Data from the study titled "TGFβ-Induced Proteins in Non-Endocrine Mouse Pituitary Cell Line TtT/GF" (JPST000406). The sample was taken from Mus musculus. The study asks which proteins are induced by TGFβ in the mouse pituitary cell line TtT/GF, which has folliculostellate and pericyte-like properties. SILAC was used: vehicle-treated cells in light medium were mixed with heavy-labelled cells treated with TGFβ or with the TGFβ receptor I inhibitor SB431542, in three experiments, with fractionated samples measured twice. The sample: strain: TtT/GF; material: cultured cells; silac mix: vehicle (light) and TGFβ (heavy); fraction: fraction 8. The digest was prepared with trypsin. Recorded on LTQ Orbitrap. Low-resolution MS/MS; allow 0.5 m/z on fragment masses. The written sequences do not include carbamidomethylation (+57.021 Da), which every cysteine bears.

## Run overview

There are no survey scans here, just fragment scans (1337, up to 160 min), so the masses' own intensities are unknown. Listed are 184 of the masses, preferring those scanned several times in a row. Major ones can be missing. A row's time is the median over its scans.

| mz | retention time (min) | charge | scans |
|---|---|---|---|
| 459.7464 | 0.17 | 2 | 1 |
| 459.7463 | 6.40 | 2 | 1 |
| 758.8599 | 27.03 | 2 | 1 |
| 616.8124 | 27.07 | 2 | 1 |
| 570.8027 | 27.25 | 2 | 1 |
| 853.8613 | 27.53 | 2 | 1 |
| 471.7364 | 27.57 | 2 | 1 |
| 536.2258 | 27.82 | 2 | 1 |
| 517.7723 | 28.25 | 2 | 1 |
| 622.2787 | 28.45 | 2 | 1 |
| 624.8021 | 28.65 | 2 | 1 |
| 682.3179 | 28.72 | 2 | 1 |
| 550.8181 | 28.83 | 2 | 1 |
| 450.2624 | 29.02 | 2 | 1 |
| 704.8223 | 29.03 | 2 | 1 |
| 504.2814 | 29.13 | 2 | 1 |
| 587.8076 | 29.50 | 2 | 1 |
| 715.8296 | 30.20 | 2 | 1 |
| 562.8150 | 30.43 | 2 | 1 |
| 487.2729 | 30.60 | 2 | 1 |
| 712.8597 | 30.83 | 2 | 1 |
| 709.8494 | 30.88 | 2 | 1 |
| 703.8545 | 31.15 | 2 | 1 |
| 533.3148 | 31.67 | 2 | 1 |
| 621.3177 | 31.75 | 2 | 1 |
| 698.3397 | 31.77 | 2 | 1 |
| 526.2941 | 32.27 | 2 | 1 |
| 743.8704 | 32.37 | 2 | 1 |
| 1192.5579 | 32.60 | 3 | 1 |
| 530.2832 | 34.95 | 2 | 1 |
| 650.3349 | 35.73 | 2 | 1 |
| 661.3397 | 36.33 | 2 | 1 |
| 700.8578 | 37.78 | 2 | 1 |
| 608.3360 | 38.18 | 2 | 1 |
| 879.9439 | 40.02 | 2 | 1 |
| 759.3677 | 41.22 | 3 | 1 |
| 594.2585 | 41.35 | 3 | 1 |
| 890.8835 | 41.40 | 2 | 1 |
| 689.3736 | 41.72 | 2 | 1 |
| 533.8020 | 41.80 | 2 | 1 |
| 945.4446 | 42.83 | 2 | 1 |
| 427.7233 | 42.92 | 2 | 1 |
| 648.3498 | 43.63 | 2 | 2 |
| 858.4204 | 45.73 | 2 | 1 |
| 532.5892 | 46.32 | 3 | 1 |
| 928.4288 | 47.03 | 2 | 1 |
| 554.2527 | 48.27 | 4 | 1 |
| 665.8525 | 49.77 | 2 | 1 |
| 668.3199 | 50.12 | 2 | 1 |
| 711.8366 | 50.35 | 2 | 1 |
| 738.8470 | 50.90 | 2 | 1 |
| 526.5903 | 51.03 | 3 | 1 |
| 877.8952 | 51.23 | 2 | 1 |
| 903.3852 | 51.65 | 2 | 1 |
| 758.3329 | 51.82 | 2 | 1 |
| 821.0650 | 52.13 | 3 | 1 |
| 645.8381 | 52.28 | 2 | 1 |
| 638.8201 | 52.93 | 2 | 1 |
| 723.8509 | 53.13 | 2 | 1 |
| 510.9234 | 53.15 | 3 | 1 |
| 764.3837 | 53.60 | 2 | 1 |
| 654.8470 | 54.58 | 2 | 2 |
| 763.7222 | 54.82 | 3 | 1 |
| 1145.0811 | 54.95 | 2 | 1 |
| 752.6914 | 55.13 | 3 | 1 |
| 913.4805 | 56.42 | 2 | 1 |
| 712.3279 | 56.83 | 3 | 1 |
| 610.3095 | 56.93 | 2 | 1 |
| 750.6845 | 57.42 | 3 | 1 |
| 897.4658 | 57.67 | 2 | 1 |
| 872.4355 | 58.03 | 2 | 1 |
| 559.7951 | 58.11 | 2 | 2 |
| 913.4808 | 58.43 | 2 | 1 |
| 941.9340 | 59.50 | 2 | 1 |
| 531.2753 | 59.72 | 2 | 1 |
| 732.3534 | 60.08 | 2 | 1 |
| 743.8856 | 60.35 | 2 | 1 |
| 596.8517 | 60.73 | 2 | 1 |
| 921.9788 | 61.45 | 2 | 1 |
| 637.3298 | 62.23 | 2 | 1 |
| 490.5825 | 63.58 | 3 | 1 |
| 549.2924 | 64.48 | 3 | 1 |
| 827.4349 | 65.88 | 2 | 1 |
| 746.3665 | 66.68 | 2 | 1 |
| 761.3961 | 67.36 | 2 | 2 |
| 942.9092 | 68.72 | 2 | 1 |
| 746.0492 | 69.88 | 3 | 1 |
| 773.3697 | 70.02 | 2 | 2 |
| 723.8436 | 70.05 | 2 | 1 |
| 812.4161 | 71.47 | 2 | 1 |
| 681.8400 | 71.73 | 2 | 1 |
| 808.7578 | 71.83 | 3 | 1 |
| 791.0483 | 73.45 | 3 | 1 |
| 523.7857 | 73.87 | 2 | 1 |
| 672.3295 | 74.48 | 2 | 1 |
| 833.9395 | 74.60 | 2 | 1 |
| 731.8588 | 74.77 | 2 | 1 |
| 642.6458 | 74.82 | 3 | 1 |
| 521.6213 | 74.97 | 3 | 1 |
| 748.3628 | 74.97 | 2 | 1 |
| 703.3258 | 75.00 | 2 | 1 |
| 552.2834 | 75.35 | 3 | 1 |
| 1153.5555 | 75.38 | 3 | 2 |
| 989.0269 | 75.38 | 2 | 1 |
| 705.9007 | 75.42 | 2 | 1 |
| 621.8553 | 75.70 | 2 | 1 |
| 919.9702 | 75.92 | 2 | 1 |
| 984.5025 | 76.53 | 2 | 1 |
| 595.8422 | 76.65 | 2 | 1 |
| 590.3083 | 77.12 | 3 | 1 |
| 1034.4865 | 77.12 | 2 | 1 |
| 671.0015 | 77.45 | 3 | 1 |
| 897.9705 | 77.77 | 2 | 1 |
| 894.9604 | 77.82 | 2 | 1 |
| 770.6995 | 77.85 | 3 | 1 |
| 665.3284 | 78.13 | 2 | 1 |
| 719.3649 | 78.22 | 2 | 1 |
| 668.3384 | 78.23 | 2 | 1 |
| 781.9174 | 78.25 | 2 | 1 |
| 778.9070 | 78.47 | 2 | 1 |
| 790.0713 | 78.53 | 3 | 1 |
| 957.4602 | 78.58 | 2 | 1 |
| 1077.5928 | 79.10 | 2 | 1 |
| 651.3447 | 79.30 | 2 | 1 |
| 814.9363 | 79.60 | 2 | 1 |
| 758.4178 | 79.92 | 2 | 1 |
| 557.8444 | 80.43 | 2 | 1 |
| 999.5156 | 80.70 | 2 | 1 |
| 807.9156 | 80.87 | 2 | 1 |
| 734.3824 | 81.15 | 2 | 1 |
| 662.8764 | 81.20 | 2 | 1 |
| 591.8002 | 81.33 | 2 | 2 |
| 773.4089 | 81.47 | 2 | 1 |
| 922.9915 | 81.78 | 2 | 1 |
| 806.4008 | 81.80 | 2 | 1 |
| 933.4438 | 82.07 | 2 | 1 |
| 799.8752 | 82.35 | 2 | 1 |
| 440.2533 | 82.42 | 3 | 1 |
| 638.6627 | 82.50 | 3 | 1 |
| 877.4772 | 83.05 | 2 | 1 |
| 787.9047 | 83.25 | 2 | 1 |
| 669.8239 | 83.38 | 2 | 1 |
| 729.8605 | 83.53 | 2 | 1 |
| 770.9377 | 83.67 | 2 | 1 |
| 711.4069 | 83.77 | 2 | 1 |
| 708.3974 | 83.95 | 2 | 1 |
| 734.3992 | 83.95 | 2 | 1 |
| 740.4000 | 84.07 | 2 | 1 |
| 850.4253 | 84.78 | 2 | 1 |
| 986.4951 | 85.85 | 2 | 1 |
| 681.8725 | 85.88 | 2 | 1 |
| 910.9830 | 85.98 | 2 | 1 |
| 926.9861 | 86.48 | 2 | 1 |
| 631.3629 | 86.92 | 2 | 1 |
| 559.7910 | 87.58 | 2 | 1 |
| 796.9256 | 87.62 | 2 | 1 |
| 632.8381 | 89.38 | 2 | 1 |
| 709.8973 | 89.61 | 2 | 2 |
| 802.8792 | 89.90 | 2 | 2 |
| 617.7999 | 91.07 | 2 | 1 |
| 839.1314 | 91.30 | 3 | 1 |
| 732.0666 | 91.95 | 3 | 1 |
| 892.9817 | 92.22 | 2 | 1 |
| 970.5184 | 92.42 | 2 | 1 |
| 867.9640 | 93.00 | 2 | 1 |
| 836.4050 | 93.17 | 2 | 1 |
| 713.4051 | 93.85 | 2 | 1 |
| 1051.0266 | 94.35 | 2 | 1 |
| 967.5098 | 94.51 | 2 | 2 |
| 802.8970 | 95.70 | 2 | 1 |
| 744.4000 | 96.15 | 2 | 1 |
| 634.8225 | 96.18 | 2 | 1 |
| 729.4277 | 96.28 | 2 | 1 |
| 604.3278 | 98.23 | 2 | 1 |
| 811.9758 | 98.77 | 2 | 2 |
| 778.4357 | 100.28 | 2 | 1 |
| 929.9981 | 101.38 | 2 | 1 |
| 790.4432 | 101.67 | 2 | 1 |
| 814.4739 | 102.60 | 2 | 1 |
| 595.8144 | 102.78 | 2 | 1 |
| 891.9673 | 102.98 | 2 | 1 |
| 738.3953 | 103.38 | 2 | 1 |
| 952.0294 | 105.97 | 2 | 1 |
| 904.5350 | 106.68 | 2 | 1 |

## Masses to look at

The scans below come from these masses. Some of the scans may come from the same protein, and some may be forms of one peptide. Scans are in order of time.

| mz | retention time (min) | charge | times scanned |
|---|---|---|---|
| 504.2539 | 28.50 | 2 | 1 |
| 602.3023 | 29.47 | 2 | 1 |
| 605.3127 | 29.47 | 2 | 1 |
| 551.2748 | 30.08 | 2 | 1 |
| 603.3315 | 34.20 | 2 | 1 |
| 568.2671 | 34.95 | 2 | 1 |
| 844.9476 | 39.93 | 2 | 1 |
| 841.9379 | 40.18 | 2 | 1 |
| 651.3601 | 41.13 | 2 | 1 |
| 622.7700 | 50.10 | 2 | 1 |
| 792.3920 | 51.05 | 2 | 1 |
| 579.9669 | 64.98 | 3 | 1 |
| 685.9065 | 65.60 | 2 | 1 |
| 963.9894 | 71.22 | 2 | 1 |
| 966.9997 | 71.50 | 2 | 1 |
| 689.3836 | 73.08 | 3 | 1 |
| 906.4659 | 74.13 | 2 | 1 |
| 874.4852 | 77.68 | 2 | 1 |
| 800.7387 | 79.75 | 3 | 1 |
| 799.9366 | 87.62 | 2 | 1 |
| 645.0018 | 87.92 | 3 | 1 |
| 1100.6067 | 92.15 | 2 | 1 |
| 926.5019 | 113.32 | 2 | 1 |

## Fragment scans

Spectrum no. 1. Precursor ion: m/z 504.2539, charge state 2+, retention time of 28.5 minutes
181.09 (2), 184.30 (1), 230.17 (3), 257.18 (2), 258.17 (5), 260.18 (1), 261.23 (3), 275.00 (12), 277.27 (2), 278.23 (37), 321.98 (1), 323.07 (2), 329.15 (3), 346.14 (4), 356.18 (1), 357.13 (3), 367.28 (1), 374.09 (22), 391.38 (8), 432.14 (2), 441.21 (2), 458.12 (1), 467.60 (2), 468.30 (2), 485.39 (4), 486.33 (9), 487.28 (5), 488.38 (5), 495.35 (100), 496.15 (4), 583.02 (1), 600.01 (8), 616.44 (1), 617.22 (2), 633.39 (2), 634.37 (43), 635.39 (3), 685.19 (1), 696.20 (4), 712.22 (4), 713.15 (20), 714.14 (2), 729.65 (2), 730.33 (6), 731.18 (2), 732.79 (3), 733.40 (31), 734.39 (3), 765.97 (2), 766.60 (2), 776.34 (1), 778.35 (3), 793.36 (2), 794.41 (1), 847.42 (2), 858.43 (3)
Best hit: CNVENLPR[Label:13C(6)]
Reliability: high, 99%
Fragment annotation:
  495.35 prec-H2O²⁺
  634.37 y5
  278.23 y2
  733.40 y6
  374.09 b3
  275.00 b2
  391.38 y3
  730.33 b6
  258.17 b2-NH3
  712.22 b6-H2O
  346.14 a3
  357.13 b3-NH3
  734.39 y6 isotope
  635.39 y5 isotope
  261.23 y2-NH3
  847.42 y7
  617.22 b5
  731.18 b6 isotope

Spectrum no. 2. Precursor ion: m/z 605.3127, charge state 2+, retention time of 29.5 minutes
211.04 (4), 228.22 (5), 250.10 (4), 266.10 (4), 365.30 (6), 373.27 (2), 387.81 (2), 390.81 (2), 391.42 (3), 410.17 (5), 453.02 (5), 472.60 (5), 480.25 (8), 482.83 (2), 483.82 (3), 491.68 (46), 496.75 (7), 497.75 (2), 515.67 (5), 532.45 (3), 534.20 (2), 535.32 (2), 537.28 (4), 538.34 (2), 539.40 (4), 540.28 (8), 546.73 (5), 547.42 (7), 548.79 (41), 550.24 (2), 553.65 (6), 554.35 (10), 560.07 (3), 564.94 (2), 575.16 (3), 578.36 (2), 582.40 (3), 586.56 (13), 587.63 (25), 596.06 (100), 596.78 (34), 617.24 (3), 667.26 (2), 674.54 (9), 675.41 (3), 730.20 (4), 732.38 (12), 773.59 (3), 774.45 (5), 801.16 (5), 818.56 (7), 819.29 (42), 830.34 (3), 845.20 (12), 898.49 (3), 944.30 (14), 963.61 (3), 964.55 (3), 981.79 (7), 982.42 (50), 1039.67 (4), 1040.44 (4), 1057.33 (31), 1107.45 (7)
Best hit: LNYSDHDVIK[Label:13C(6)]
Reliability: high, 99%
Fragment annotation:
  596.06 prec-H2O²⁺
  982.42 y8
  491.68 y8²⁺
  819.29 y7
  548.79 y9²⁺
  1057.33 b9
  944.30 b8
  845.20 b7
  732.38 y6
  480.25 y4
  365.30 y3
  228.22 b2
  211.04 b2-NH3
  730.20 b6
  266.10 y2
  964.55 y8-H2O
  617.24 y5
  575.16 b5-H2O
  373.27 b3-H2O

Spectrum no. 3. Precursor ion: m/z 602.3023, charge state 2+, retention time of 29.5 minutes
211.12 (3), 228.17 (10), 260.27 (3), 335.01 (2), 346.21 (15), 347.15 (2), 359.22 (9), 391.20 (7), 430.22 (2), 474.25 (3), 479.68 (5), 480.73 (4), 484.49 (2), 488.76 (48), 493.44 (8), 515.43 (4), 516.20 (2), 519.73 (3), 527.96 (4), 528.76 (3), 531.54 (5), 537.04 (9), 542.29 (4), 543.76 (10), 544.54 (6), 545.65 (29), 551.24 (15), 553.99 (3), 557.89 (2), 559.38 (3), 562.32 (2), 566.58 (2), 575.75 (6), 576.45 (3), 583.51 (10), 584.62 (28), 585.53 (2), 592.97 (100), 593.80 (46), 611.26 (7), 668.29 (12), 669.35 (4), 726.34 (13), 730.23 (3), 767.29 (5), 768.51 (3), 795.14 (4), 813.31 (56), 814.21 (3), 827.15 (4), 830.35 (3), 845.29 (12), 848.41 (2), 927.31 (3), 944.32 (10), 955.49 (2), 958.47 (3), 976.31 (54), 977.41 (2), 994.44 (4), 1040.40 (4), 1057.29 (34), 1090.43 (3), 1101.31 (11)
Relative to scan 2, this peptide measures about 6.02 Da lighter. Shared peaks include that scan's b2, b6, b7, b8 and b9. Shifted by that mass: scan 2's y3 to 359.22, y4 to 474.25, y5 to 611.26, y6 to 726.34, y7 to 813.31.
Best hit: LNYSDHDVIK
Reliability: high, 99%
Fragment annotation:
  592.97 prec-H2O²⁺
  813.31 y7
  976.31 y8
  488.76 y8²⁺
  1057.29 b9
  545.65 y9²⁺
  726.34 y6
  845.29 b7
  944.32 b8
  228.17 b2
  359.22 y3
  611.26 y5
  391.20 b3
  1040.40 b9-NH3
  211.12 b2-NH3
  814.21 y7 isotope
  1090.43 y9
  474.25 y4
  730.23 b6
  927.31 b8-NH3
  958.47 y8-H2O
  977.41 y8 isotope

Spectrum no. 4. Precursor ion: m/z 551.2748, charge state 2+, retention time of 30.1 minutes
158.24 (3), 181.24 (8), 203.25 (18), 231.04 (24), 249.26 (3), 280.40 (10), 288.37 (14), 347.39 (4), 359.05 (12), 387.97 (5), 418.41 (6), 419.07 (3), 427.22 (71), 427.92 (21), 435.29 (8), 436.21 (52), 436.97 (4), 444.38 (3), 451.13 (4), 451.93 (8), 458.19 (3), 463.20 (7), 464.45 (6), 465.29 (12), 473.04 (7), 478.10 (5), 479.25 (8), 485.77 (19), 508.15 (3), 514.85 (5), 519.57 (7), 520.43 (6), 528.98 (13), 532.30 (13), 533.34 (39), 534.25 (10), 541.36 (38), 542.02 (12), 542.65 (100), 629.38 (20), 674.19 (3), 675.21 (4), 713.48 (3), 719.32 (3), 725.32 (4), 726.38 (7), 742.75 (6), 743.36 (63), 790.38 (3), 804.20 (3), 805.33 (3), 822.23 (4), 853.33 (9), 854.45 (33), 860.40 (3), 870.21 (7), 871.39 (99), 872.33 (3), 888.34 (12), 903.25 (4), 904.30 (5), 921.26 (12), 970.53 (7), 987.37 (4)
Best hit: MVQNSDFVR[Label:13C(6)]
Reliability: high, 99%
Fragment annotation:
  542.65 prec-H2O²⁺
  871.39 y7
  427.22 y3
  743.36 y6
  436.21 y7²⁺
  231.04 b2
  629.38 y5
  485.77 y8²⁺
  203.25 a2
  532.30 a5
  921.26 b8
  359.05 b3
  280.40 y2
  853.33 y7-H2O
  181.24 y1
  726.38 y6-NH3
  473.04 b4
  970.53 y8
  904.30 b8-NH3
  725.32 y6-H2O
  822.23 b7
  903.25 b8-H2O
  675.21 b6
  804.20 b7-H2O
  872.33 y7 isotope

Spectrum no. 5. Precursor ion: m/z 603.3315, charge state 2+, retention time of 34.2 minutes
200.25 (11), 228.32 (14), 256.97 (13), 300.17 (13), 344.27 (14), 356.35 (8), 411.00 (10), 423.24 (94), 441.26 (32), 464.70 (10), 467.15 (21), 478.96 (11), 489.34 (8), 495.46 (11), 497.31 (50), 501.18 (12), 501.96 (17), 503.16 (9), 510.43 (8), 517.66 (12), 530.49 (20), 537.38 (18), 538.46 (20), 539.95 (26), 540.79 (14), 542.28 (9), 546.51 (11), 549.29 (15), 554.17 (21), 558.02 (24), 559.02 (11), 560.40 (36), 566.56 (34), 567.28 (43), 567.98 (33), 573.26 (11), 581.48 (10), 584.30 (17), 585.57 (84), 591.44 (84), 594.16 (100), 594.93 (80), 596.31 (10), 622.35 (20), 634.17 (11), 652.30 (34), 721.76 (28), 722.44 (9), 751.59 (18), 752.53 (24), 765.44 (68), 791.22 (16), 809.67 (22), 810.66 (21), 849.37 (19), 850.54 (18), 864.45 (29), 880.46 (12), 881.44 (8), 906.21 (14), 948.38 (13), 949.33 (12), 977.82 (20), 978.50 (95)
Best hit: NINVLNADAQK[Label:13C(6)]
Reliability: high, 99%
Fragment annotation:
  594.16 prec-H2O²⁺
  978.50 y9
  423.24 b4-H2O
  765.44 y7
  652.30 y6
  441.26 b4
  864.45 y8
  467.15 y4
  546.51 y10²⁺
  722.44 b7-NH3

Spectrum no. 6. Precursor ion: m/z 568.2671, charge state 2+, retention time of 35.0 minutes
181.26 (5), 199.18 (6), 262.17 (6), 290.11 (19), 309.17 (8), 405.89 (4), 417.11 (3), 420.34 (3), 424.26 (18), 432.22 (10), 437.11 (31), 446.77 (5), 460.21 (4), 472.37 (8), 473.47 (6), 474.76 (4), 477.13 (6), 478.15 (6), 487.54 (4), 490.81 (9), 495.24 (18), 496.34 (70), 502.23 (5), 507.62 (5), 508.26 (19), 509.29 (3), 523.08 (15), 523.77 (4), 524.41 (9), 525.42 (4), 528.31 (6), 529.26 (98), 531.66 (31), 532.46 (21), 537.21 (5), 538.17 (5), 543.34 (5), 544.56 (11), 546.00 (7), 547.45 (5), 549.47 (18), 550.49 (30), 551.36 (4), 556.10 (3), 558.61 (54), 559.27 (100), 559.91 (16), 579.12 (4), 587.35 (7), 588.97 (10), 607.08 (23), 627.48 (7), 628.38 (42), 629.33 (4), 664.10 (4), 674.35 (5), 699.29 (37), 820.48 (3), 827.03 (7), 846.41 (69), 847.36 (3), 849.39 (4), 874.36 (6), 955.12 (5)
Best hit: CEFAVGYQR[Label:13C(6)]
Reliability: high, 99%
Fragment annotation:
  559.27 prec-H2O²⁺
  529.26 y4
  846.41 y7
  628.38 y5
  699.29 y6
  437.11 b3
  607.08 b5
  290.11 b2
  508.26 b4
  472.37 y3
  309.17 y2
  262.17 a2
  181.26 y1
  629.33 y5 isotope
  847.36 y7 isotope
  509.29 b4 isotope

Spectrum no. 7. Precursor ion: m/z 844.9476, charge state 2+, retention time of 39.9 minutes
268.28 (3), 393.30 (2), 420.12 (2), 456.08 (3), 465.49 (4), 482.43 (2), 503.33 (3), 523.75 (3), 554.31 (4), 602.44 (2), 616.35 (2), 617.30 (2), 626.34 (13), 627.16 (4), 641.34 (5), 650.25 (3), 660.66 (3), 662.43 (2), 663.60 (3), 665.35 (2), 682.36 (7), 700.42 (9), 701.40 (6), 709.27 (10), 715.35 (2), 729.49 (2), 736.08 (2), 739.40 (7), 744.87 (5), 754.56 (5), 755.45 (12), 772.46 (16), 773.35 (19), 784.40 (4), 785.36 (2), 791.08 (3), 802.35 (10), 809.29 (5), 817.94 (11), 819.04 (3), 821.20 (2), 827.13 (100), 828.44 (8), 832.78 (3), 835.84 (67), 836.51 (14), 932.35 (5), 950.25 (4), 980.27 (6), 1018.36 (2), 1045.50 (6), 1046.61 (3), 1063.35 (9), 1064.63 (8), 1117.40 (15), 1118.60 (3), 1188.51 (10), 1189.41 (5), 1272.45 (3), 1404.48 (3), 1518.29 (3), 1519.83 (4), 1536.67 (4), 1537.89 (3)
Best hit: EAATQAHQILGSTIDK[Label:13C(6)]
Reliability: high, 99%
Fragment annotation:
  835.84 prec-H2O²⁺
  1117.40 y10
  626.34 y6
  709.27 b7
  1188.51 y11
  1063.35 b10
  700.42 y13-H2O²⁺
  739.40 y7
  1045.50 b10-H2O
  932.35 b9-H2O
  809.29 a8
  744.87 y14²⁺
  950.25 b9
  627.16 y6 isotope
  554.31 b6-H2O
  1536.67 b15
  1404.48 b14-NH3
  1046.61 b10-H2O isotope

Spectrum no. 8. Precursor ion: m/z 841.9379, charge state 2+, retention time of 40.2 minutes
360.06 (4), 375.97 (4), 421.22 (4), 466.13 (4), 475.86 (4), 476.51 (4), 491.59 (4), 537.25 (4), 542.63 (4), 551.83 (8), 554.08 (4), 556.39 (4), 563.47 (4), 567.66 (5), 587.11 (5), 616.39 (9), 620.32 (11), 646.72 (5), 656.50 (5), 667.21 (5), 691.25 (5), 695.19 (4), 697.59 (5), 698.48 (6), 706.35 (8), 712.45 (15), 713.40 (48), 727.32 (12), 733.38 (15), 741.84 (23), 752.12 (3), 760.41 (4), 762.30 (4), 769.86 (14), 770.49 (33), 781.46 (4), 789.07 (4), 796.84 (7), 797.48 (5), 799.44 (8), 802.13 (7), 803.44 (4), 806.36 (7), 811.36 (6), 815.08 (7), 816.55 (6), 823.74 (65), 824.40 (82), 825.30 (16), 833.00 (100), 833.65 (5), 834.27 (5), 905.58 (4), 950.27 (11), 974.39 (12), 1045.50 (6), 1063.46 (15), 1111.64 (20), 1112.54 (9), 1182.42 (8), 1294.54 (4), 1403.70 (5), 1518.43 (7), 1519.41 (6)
Against scan 7, the neutral mass is about 6.02 Da lighter. Recurring here: that scan's b9 and b10. Moved by the same mass, divided by the ion's charge: that scan's y6 to 620.32, y7 to 733.38, y10 to 1111.64, y11 to 1182.42, y14²⁺ to 741.84.
Best hit: EAATQAHQILGSTIDK
Reliability: high, 99%
Fragment annotation:
  833.00 prec-H2O²⁺
  741.84 y14²⁺
  1111.64 y10
  733.38 y7
  1063.46 b10
  974.39 y9
  620.32 y6
  950.27 b9
  1112.54 y10 isotope
  706.35 y13²⁺
  551.83 b11-H2O²⁺
  1182.42 y11
  1045.50 b10-H2O
  1403.70 b14-H2O
  691.25 b7-H2O
  556.39 y10²⁺
  554.08 b6-H2O

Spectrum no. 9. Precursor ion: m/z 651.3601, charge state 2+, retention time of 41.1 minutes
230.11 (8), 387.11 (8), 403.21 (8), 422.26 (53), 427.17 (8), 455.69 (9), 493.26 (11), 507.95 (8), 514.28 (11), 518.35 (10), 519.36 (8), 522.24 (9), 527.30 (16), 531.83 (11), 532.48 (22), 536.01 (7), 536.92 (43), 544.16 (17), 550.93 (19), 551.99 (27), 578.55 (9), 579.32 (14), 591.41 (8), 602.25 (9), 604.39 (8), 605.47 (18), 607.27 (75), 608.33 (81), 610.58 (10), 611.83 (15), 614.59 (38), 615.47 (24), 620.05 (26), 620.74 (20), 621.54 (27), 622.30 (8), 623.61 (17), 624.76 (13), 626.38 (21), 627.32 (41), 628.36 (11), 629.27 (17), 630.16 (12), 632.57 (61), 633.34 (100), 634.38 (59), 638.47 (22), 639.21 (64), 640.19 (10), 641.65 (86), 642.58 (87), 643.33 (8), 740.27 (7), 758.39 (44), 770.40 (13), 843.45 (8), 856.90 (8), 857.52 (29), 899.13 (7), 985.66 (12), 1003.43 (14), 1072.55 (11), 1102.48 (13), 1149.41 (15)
Best hit: NDSQVLIELHK[Label:13C(6)]
Reliability: high, 99%
Fragment annotation:
  642.58 prec-H2O²⁺
  639.21 b6-H2O
  758.39 y6
  536.92 y9²⁺
  857.52 y7
  532.48 y4
  544.16 b5
  1149.41 b10
  770.40 b7
  985.66 y8
  493.26 y8²⁺
  1072.55 y9
  514.28 y4-H2O
  640.19 b6-H2O isotope
  427.17 b4-H2O
  403.21 y3
  230.11 b2
  740.27 y6-H2O

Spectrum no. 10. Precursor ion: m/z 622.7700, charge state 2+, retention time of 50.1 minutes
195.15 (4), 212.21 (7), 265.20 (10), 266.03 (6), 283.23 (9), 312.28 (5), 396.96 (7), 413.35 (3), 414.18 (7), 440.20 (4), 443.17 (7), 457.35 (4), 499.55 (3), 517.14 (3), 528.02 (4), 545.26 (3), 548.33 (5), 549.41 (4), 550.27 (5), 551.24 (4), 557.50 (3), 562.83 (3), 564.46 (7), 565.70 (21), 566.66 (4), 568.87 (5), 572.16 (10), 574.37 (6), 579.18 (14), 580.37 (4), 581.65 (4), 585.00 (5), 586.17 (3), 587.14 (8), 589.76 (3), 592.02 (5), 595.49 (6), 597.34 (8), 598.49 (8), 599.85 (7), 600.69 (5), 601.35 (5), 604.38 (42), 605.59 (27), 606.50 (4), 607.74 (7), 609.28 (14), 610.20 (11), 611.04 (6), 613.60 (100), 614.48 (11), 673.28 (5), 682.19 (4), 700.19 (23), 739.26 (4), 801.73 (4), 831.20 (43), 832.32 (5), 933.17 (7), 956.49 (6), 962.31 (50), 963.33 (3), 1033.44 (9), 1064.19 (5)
Best hit: NPAMMQEMMR[Label:13C(6)]
Reliability: high, 99%
Fragment annotation:
  613.60 prec-H2O²⁺
  962.31 y7
  831.20 y6
  700.19 y5
  565.70 y9²⁺
  265.20 b3-H2O
  572.16 y4
  283.23 b3
  1033.44 y8
  443.17 y3
  212.21 b2
  396.96 b4-NH3
  933.17 b8
  414.18 b4
  312.28 y2
  832.32 y6 isotope
  673.28 b6
  195.15 b2-NH3
  682.19 y5-H2O
  545.26 b5
  963.33 y7 isotope

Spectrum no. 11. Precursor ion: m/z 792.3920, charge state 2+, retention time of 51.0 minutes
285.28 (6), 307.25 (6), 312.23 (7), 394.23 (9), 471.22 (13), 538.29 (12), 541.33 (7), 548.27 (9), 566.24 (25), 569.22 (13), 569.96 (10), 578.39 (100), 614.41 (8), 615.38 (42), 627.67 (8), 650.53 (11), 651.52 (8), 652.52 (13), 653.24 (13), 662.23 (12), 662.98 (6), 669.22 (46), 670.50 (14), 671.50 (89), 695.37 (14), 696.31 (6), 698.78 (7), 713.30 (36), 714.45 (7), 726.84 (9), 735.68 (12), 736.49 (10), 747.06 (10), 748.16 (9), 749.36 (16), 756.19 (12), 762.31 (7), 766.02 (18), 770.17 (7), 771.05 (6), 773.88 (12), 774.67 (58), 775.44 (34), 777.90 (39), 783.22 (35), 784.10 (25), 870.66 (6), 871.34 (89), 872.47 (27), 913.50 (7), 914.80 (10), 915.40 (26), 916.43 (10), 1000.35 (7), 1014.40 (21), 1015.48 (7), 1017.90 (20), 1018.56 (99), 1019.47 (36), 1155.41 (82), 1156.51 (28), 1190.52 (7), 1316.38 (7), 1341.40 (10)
Best hit: IESVHFSDQFSGPK[Label:13C(6)]
Reliability: high, 99%
Fragment annotation:
  578.39 y10²⁺
  1018.56 y9
  871.34 y8
  671.50 y12²⁺
  1155.41 y10
  669.22 y6
  713.30 b6
  1019.47 y9 isotope
  783.22 prec-H2O²⁺
  1156.51 y10 isotope
  872.47 y8 isotope
  915.40 b8
  566.24 b5
  695.37 b6-H2O
  538.29 a5
  916.43 b8 isotope
  1341.40 y12
  548.27 b5-H2O
  394.23 y4
  627.67 y11²⁺
  714.45 b6 isotope
  541.33 y5
  312.23 b3-H2O
  1190.52 b10
  1000.35 y9-H2O
  1316.38 b12-H2O
  696.31 b6-H2O isotope
  307.25 y3

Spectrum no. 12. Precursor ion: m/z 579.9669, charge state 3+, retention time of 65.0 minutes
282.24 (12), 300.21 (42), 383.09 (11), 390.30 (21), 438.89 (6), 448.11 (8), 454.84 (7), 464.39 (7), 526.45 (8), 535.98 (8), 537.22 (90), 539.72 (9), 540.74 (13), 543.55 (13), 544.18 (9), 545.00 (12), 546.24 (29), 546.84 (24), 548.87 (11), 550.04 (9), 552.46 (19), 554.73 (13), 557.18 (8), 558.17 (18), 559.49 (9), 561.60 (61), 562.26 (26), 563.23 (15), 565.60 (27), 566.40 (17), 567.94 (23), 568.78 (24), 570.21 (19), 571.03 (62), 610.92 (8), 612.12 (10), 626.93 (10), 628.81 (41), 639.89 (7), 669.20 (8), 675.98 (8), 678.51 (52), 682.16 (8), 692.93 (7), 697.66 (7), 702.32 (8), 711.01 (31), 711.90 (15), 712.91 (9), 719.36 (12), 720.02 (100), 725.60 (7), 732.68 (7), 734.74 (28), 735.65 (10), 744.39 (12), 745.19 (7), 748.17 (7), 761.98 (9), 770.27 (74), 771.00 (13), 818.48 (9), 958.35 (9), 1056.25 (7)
Best hit: TPALVFEHVNNTDFK[Label:13C(6)]
Reliability: high, 99%
Fragment annotation:
  720.02 b13²⁺
  770.27 y13²⁺
  678.51 y11²⁺
  300.21 y2
  628.81 y10²⁺
  711.01 b13-H2O²⁺
  734.74 y12²⁺
  554.73 b10²⁺
  744.39 y6
  282.24 y2-H2O
  383.09 b4
  448.11 b8²⁺
  464.39 b5-H2O

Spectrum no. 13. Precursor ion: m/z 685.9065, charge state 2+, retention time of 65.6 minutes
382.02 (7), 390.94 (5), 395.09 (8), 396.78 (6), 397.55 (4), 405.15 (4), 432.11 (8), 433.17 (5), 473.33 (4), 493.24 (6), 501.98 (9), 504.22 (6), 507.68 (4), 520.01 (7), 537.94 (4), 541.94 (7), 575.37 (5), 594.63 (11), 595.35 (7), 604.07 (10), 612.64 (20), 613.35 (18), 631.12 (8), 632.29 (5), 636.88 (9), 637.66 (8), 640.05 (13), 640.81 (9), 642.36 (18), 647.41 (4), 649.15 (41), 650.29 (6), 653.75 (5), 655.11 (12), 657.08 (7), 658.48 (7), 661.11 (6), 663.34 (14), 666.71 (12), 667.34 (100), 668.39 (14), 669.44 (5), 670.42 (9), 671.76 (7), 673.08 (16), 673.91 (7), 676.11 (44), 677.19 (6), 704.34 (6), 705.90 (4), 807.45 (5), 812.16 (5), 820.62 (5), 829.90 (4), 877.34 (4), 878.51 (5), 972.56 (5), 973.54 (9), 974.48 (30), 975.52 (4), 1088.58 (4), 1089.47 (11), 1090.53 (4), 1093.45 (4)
Best hit: FK[Label:13C(6)]DPGLVDQLVK[Label:13C(6)]
Reliability: medium, 65%
Fragment annotation:
  974.48 y9
  612.64 y11²⁺
  1089.47 y10
  493.24 y4
  878.51 b8
  820.62 y7
  975.52 y9 isotope
  1090.53 y10 isotope
  647.41 b6-NH3

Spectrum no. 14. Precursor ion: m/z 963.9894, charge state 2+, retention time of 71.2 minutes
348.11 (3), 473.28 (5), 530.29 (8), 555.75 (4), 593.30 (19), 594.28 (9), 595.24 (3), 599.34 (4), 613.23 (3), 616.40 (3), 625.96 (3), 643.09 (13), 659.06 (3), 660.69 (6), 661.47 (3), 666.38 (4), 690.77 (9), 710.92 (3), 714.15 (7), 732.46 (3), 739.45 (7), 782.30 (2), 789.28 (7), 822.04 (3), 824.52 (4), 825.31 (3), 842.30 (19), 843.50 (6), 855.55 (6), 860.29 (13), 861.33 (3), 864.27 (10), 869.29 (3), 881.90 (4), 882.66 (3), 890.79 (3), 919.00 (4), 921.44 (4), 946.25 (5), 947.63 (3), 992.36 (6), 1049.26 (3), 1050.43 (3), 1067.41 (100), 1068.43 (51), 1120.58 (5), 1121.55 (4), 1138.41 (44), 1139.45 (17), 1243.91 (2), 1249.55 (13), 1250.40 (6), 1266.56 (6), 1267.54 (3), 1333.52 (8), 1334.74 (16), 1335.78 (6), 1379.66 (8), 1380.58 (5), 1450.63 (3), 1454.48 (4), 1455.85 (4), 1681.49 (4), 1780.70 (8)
Best hit: TVFEALQAPACHENLVK
Reliability: high, 99%
Fragment annotation:
  1067.41 y9
  1068.43 y9 isotope
  1138.41 y10
  842.30 b8-H2O
  1139.45 y10 isotope
  643.09 b6-H2O
  860.29 b8
  1249.55 y11-NH3
  864.27 y15²⁺
  690.77 y12²⁺
  1780.70 b16
  1379.66 y12
  530.29 b5-H2O
  789.28 b7
  1266.56 y11
  1250.40 y11-NH3 isotope
  1120.58 y10-H2O
  1380.58 y12 isotope
  473.28 y4
  1454.48 b13
  1121.55 y10-H2O isotope
  1267.54 y11 isotope
  861.33 b8 isotope
  1450.63 y13
  348.11 b3

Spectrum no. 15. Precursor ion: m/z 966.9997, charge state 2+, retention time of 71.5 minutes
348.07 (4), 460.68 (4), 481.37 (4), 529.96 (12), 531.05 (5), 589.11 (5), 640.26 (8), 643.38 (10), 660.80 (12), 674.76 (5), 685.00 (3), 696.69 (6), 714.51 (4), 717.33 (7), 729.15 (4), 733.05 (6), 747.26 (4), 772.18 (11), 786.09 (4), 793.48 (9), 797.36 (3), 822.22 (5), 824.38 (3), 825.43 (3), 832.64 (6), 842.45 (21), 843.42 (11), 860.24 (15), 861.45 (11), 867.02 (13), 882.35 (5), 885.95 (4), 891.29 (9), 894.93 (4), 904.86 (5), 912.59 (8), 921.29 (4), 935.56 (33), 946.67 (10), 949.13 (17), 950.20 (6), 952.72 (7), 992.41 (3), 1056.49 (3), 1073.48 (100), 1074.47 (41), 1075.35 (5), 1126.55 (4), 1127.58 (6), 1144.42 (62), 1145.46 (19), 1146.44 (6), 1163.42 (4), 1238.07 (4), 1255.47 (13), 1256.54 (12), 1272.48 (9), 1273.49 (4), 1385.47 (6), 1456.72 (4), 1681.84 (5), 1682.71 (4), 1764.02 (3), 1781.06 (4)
Relative to scan 14, the neutral mass is about 6.02 Da heavier. Shared peaks include that scan's b3 and b8. Shifted by that mass: scan 14's y9 to 1073.48, y10 to 1144.42, y11 to 1272.48, y12 to 1385.47, y13 to 1456.72.
Best hit: TVFEALQAPACHENLVK[Label:13C(6)]
Reliability: high, 99%
Fragment annotation:
  1073.48 y9
  1144.42 y10
  1074.47 y9 isotope
  842.45 b8-H2O
  1145.46 y10 isotope
  860.24 b8
  1255.47 y11-NH3
  867.02 y15²⁺
  1256.54 y11-NH3 isotope
  529.96 b5-H2O
  843.42 b8-H2O isotope
  772.18 b7-NH3
  643.38 b6-H2O
  1272.48 y11
  891.29 b16²⁺
  793.48 y14²⁺
  1385.47 y12
  1681.84 b15
  531.05 b5-H2O isotope
  1456.72 y13
  1126.55 y10-H2O
  1273.49 y11 isotope
  348.07 b3
  1682.71 b15 isotope
  1056.49 y9-NH3

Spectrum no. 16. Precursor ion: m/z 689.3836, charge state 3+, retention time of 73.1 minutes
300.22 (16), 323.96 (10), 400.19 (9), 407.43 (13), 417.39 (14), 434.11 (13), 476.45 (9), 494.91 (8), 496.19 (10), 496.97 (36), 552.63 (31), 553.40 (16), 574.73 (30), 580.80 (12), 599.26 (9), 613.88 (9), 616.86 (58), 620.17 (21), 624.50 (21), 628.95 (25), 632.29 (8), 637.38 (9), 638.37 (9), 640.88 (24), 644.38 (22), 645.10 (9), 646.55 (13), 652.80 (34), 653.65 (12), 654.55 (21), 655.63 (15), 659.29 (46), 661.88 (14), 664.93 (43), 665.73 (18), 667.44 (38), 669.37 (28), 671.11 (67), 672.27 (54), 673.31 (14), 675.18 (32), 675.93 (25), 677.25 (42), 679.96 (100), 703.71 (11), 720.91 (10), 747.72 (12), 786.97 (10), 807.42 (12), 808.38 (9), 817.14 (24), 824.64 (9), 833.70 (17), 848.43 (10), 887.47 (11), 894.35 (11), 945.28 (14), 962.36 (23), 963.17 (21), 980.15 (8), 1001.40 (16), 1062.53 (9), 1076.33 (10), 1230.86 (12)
Best hit: none found

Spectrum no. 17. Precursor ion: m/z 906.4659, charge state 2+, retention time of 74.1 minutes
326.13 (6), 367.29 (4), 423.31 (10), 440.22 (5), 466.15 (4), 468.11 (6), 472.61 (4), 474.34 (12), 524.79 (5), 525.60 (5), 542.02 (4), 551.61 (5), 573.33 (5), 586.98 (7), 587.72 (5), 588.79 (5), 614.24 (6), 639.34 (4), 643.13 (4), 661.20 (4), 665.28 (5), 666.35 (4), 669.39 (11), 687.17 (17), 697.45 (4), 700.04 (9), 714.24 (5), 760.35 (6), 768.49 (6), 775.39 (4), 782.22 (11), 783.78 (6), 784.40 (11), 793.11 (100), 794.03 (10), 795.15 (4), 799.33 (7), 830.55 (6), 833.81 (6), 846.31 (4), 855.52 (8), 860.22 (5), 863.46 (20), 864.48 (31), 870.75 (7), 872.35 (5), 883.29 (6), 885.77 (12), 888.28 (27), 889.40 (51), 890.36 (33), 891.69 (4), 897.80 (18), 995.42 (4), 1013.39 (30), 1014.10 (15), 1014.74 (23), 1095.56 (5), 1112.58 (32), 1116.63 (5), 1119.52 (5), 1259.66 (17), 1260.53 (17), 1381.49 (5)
Best hit: LNPDLFVTGSYDHTVK[Label:13C(6)]
Reliability: high, 99%
Fragment annotation:
  793.11 y14²⁺
  1112.58 y10
  1013.39 y9
  1259.66 y11
  687.17 y12²⁺
  1260.53 y11 isotope
  782.22 b7-NH3
  423.31 b4-NH3
  700.04 b6
  855.52 y7
  799.33 b7
  883.29 b8-NH3
  768.49 y6
  440.22 b4
  1095.56 y10-NH3
  995.42 y9-H2O

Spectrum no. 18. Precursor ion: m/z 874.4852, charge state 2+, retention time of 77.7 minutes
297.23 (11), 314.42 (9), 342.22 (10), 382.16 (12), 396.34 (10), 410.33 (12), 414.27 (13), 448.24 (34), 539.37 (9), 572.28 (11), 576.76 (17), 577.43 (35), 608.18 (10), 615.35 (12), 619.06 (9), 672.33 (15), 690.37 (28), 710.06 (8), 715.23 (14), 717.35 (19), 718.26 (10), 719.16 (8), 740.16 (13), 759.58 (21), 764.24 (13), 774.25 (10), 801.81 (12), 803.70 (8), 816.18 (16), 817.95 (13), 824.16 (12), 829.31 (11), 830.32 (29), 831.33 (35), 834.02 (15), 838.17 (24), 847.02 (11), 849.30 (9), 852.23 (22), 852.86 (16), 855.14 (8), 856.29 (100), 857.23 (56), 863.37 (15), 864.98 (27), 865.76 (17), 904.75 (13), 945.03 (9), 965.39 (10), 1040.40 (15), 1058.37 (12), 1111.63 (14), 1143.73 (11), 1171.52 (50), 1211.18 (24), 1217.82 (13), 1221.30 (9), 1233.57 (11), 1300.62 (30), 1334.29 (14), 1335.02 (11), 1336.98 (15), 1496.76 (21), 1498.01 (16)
Best hit: IHYLDTTTLIEPVAR[Label:13C(6)]
Reliability: high, 99%
Fragment annotation:
  1171.52 b10
  577.43 y5
  448.24 y4
  1300.62 b11
  690.37 y6
  1496.76 b13
  1040.40 b9-H2O
  672.33 y6-H2O
  817.95 y14²⁺
  414.27 b3
  1058.37 b9
  803.70 y7

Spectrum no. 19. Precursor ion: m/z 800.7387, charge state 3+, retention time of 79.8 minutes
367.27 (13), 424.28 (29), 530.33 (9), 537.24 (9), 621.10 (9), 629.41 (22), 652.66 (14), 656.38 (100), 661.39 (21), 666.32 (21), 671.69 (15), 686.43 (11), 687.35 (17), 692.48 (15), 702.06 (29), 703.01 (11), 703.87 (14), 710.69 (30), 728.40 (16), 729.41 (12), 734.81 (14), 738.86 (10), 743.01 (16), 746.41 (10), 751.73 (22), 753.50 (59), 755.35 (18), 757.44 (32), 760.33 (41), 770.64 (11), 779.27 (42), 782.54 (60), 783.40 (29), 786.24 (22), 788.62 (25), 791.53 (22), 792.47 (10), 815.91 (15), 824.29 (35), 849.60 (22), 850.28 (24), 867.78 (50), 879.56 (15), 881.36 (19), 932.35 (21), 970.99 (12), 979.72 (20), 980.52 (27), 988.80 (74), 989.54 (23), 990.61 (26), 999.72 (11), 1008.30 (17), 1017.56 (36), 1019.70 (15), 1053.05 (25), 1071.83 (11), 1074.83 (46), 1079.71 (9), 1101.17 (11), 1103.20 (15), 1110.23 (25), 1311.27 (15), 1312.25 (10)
Best hit: NGNHVANSPVSIMVVQSEIGDAR[Label:13C(6)]
Reliability: high, 99%
Fragment annotation:
  753.50 y7
  867.78 b17²⁺
  1074.83 b21²⁺
  760.33 b15²⁺
  1017.56 b20²⁺
  824.29 b16²⁺
  710.69 b14²⁺
  702.06 b14-H2O²⁺
  424.28 y4
  980.52 y9
  990.61 b10
  661.39 b13²⁺
  666.32 y6
  881.36 y8
  755.35 y14²⁺
  367.27 y3
  537.24 y5
  1079.71 y10

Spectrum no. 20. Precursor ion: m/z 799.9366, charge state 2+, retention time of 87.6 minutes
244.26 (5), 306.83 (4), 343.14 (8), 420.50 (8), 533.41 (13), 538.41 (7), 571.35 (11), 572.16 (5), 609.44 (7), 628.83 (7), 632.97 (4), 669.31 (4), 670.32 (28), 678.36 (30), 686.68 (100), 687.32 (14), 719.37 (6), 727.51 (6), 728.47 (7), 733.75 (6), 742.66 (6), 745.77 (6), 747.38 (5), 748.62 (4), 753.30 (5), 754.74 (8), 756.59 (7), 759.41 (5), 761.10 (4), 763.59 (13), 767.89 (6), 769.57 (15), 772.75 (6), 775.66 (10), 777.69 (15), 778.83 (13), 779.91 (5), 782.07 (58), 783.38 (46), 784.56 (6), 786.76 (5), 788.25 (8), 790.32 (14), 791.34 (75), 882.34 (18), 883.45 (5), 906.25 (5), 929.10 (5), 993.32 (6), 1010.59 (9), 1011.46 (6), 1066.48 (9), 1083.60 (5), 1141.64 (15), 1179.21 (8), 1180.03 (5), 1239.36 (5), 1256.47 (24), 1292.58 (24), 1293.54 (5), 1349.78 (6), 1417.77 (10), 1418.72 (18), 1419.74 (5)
Best hit: NEVDMQVLHLLGPK[Label:13C(6)]
Reliability: high, 99%
Fragment annotation:
  791.34 prec-H2O²⁺
  783.38 y7
  678.36 y12²⁺
  670.32 y6
  1292.58 b11
  1256.47 y11
  882.34 y8
  1418.72 a13
  1141.64 y10
  533.41 y5
  571.35 y10²⁺
  1010.59 y9
  1066.48 b9
  343.14 b3
  788.25 a7
  628.83 y11²⁺
  784.56 y7 isotope
  1011.46 y9 isotope
  883.45 y8 isotope
  1293.54 b11 isotope

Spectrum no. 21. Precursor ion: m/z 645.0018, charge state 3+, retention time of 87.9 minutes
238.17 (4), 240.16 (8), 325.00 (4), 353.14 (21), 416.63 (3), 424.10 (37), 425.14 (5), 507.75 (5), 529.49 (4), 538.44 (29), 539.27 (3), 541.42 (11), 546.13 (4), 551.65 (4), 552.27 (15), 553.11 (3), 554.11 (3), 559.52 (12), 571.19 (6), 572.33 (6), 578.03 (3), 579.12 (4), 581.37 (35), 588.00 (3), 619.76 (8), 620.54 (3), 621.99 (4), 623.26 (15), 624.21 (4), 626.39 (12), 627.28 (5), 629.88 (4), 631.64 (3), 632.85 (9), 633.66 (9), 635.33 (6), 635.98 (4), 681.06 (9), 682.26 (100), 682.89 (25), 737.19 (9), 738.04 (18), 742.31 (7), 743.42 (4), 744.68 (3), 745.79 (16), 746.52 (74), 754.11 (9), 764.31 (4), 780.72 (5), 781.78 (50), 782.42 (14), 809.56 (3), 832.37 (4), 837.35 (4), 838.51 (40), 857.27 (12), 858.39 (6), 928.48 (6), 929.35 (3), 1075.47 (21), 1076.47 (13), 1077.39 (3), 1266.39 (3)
Best hit: EQLAQAMFDHIPVGVGSK[Label:13C(6)]
Reliability: high, 99%
Fragment annotation:
  682.26 y13²⁺
  746.52 y14²⁺
  781.78 y15²⁺
  838.51 y16²⁺
  424.10 b4-H2O
  581.37 y11²⁺
  353.14 b3-H2O
  552.27 y6
  623.26 b6-H2O
  559.52 y16³⁺
  507.75 y10²⁺
  553.11 y6 isotope

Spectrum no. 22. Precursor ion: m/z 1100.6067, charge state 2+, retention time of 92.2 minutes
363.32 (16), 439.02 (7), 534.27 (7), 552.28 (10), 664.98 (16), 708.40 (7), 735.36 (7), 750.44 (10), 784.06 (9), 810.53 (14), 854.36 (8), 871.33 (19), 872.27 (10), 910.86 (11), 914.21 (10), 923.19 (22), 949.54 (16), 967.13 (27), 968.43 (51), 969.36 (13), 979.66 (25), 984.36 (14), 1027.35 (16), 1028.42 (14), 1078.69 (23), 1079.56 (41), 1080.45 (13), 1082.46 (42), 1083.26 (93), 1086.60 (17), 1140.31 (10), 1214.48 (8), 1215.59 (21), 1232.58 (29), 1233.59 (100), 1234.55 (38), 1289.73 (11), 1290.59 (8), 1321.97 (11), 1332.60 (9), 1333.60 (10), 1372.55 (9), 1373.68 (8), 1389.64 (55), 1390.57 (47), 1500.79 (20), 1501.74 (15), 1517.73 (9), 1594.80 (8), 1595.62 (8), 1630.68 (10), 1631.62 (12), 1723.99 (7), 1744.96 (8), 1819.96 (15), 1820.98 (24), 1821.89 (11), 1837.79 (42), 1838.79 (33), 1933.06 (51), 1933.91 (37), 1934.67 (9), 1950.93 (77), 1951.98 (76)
Best hit: EILTLLQGVHQGTGFQDIPK[Label:13C(6)]
Reliability: high, 99%
Fragment annotation:
  1233.59 y11
  1950.93 b18
  1951.98 b18 isotope
  1389.64 y13
  968.43 y9
  1390.57 y13 isotope
  1837.79 b17
  1234.55 y11 isotope
  1838.79 b17 isotope
  1232.58 b11
  979.66 y18²⁺
  923.19 y17²⁺
  1215.59 b11-NH3
  1086.60 b10-H2O
  363.32 y3
  949.54 b9-H2O
  810.53 y7
  969.36 y9 isotope
  1631.62 y15 isotope
  1289.73 b12
  1630.68 y15
  750.44 y14-H2O²⁺
  552.28 b5-H2O
  1332.60 y12
  1517.73 y14
  1372.55 y13-NH3 or b13-H2O
  1594.80 b15
  1290.59 b12 isotope
  1595.62 b15 isotope
  1214.48 b11-H2O
  735.36 y6-H2O
  439.02 b4-H2O

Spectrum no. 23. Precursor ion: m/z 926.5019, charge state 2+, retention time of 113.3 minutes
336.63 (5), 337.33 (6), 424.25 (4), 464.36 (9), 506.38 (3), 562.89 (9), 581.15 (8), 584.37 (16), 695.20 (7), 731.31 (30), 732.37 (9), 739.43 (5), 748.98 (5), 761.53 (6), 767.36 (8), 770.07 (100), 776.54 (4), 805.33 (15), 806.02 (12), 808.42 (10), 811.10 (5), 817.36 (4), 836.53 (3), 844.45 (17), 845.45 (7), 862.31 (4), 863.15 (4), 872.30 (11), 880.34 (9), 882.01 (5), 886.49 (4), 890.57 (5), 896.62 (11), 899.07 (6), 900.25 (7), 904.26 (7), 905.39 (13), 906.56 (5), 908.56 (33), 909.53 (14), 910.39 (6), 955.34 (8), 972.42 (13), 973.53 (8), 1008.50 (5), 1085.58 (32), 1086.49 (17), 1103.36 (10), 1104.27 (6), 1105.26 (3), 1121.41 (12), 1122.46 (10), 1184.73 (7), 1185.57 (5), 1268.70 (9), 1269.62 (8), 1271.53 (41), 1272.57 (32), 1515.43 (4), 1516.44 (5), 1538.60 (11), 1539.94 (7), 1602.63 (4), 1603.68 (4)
Best hit: ELAPAVSVLQLFCSSPK[Label:13C(6)]
Reliability: high, 99%
Fragment annotation:
  770.07 y14²⁺
  1271.53 y11
  1085.58 y9
  1272.57 y11 isotope
  731.31 y6
  1086.49 y9 isotope
  844.45 y7
  584.37 y5
  805.33 y15²⁺
  972.42 y8
  1121.41 b11
  1538.60 y14
  1122.46 b11 isotope
  1268.70 b12
  464.36 b5-H2O
  880.34 b9
  732.37 y6 isotope
  581.15 b6
  955.34 y8-NH3
  1269.62 b12 isotope
  767.36 b8
  973.53 y8 isotope
  845.45 y7 isotope
  1184.73 y10
  337.33 y3
  1008.50 b10
  739.43 a8
  1185.57 y10 isotope
  424.25 y4
  1602.63 b15
  1603.68 b15 isotope

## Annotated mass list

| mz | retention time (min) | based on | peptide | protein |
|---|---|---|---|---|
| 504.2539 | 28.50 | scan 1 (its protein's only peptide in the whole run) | CNVENLPR[Label:13C(6)] | Glg1 (rests on one peptide) |
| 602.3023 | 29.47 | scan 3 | LNYSDHDVIK | Ap2m1 |
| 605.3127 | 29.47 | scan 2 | LNYSDHDVIK[Label:13C(6)] | Ap2m1 |
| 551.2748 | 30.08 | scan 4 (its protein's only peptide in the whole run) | MVQNSDFVR[Label:13C(6)] | Fkbp10 (rests on one peptide) |
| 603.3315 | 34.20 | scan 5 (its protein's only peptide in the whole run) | NINVLNADAQK[Label:13C(6)] | Golm1 (rests on one peptide) |
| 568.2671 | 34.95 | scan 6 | CEFAVGYQR[Label:13C(6)] | Lars1 |
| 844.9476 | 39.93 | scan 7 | EAATQAHQILGSTIDK[Label:13C(6)] | Qars1 |
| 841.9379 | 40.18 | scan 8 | EAATQAHQILGSTIDK | Qars1 |
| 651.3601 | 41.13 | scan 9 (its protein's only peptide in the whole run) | NDSQVLIELHK[Label:13C(6)] | Trip10 (rests on one peptide) |
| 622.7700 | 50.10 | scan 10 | NPAMMQEMMR[Label:13C(6)] | Ubqln2 (or a close relative) |
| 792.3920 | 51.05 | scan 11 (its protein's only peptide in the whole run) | IESVHFSDQFSGPK[Label:13C(6)] | Ccdc47 (rests on one peptide) |
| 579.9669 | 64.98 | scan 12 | TPALVFEHVNNTDFK[Label:13C(6)] | Csnk2a1 |
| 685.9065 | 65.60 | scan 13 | FK[Label:13C(6)]DPGLVDQLVK[Label:13C(6)] (uncertain) | Sars1, if the peptide is right |
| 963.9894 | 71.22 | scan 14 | TVFEALQAPACHENLVK | Ap2a2 |
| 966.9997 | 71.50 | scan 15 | TVFEALQAPACHENLVK[Label:13C(6)] | Ap2a2 |
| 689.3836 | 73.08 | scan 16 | unknown | - |
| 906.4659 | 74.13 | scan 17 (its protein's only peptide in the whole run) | LNPDLFVTGSYDHTVK[Label:13C(6)] | Utp15 (rests on one peptide) |
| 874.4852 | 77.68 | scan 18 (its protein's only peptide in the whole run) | IHYLDTTTLIEPVAR[Label:13C(6)] | Crk (rests on one peptide) |
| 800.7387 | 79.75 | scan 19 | NGNHVANSPVSIMVVQSEIGDAR[Label:13C(6)] | Flnb |
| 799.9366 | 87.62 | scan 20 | NEVDMQVLHLLGPK[Label:13C(6)] | Qars1 |
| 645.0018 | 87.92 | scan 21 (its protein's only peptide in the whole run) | EQLAQAMFDHIPVGVGSK[Label:13C(6)] | Rtcb (rests on one peptide) |
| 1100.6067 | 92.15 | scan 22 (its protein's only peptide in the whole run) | EILTLLQGVHQGTGFQDIPK[Label:13C(6)] | Tsn (rests on one peptide) |
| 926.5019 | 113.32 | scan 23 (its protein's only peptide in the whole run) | ELAPAVSVLQLFCSSPK[Label:13C(6)] | Copg1 (or a close relative) (rests on one peptide) |

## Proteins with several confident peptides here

- Scans 7, 8 and 20: 2 peptides of Glutamine--tRNA ligase (Qars1, Q8BML9). These scans cover residues 35-50 and 167-180 of its 775 residues.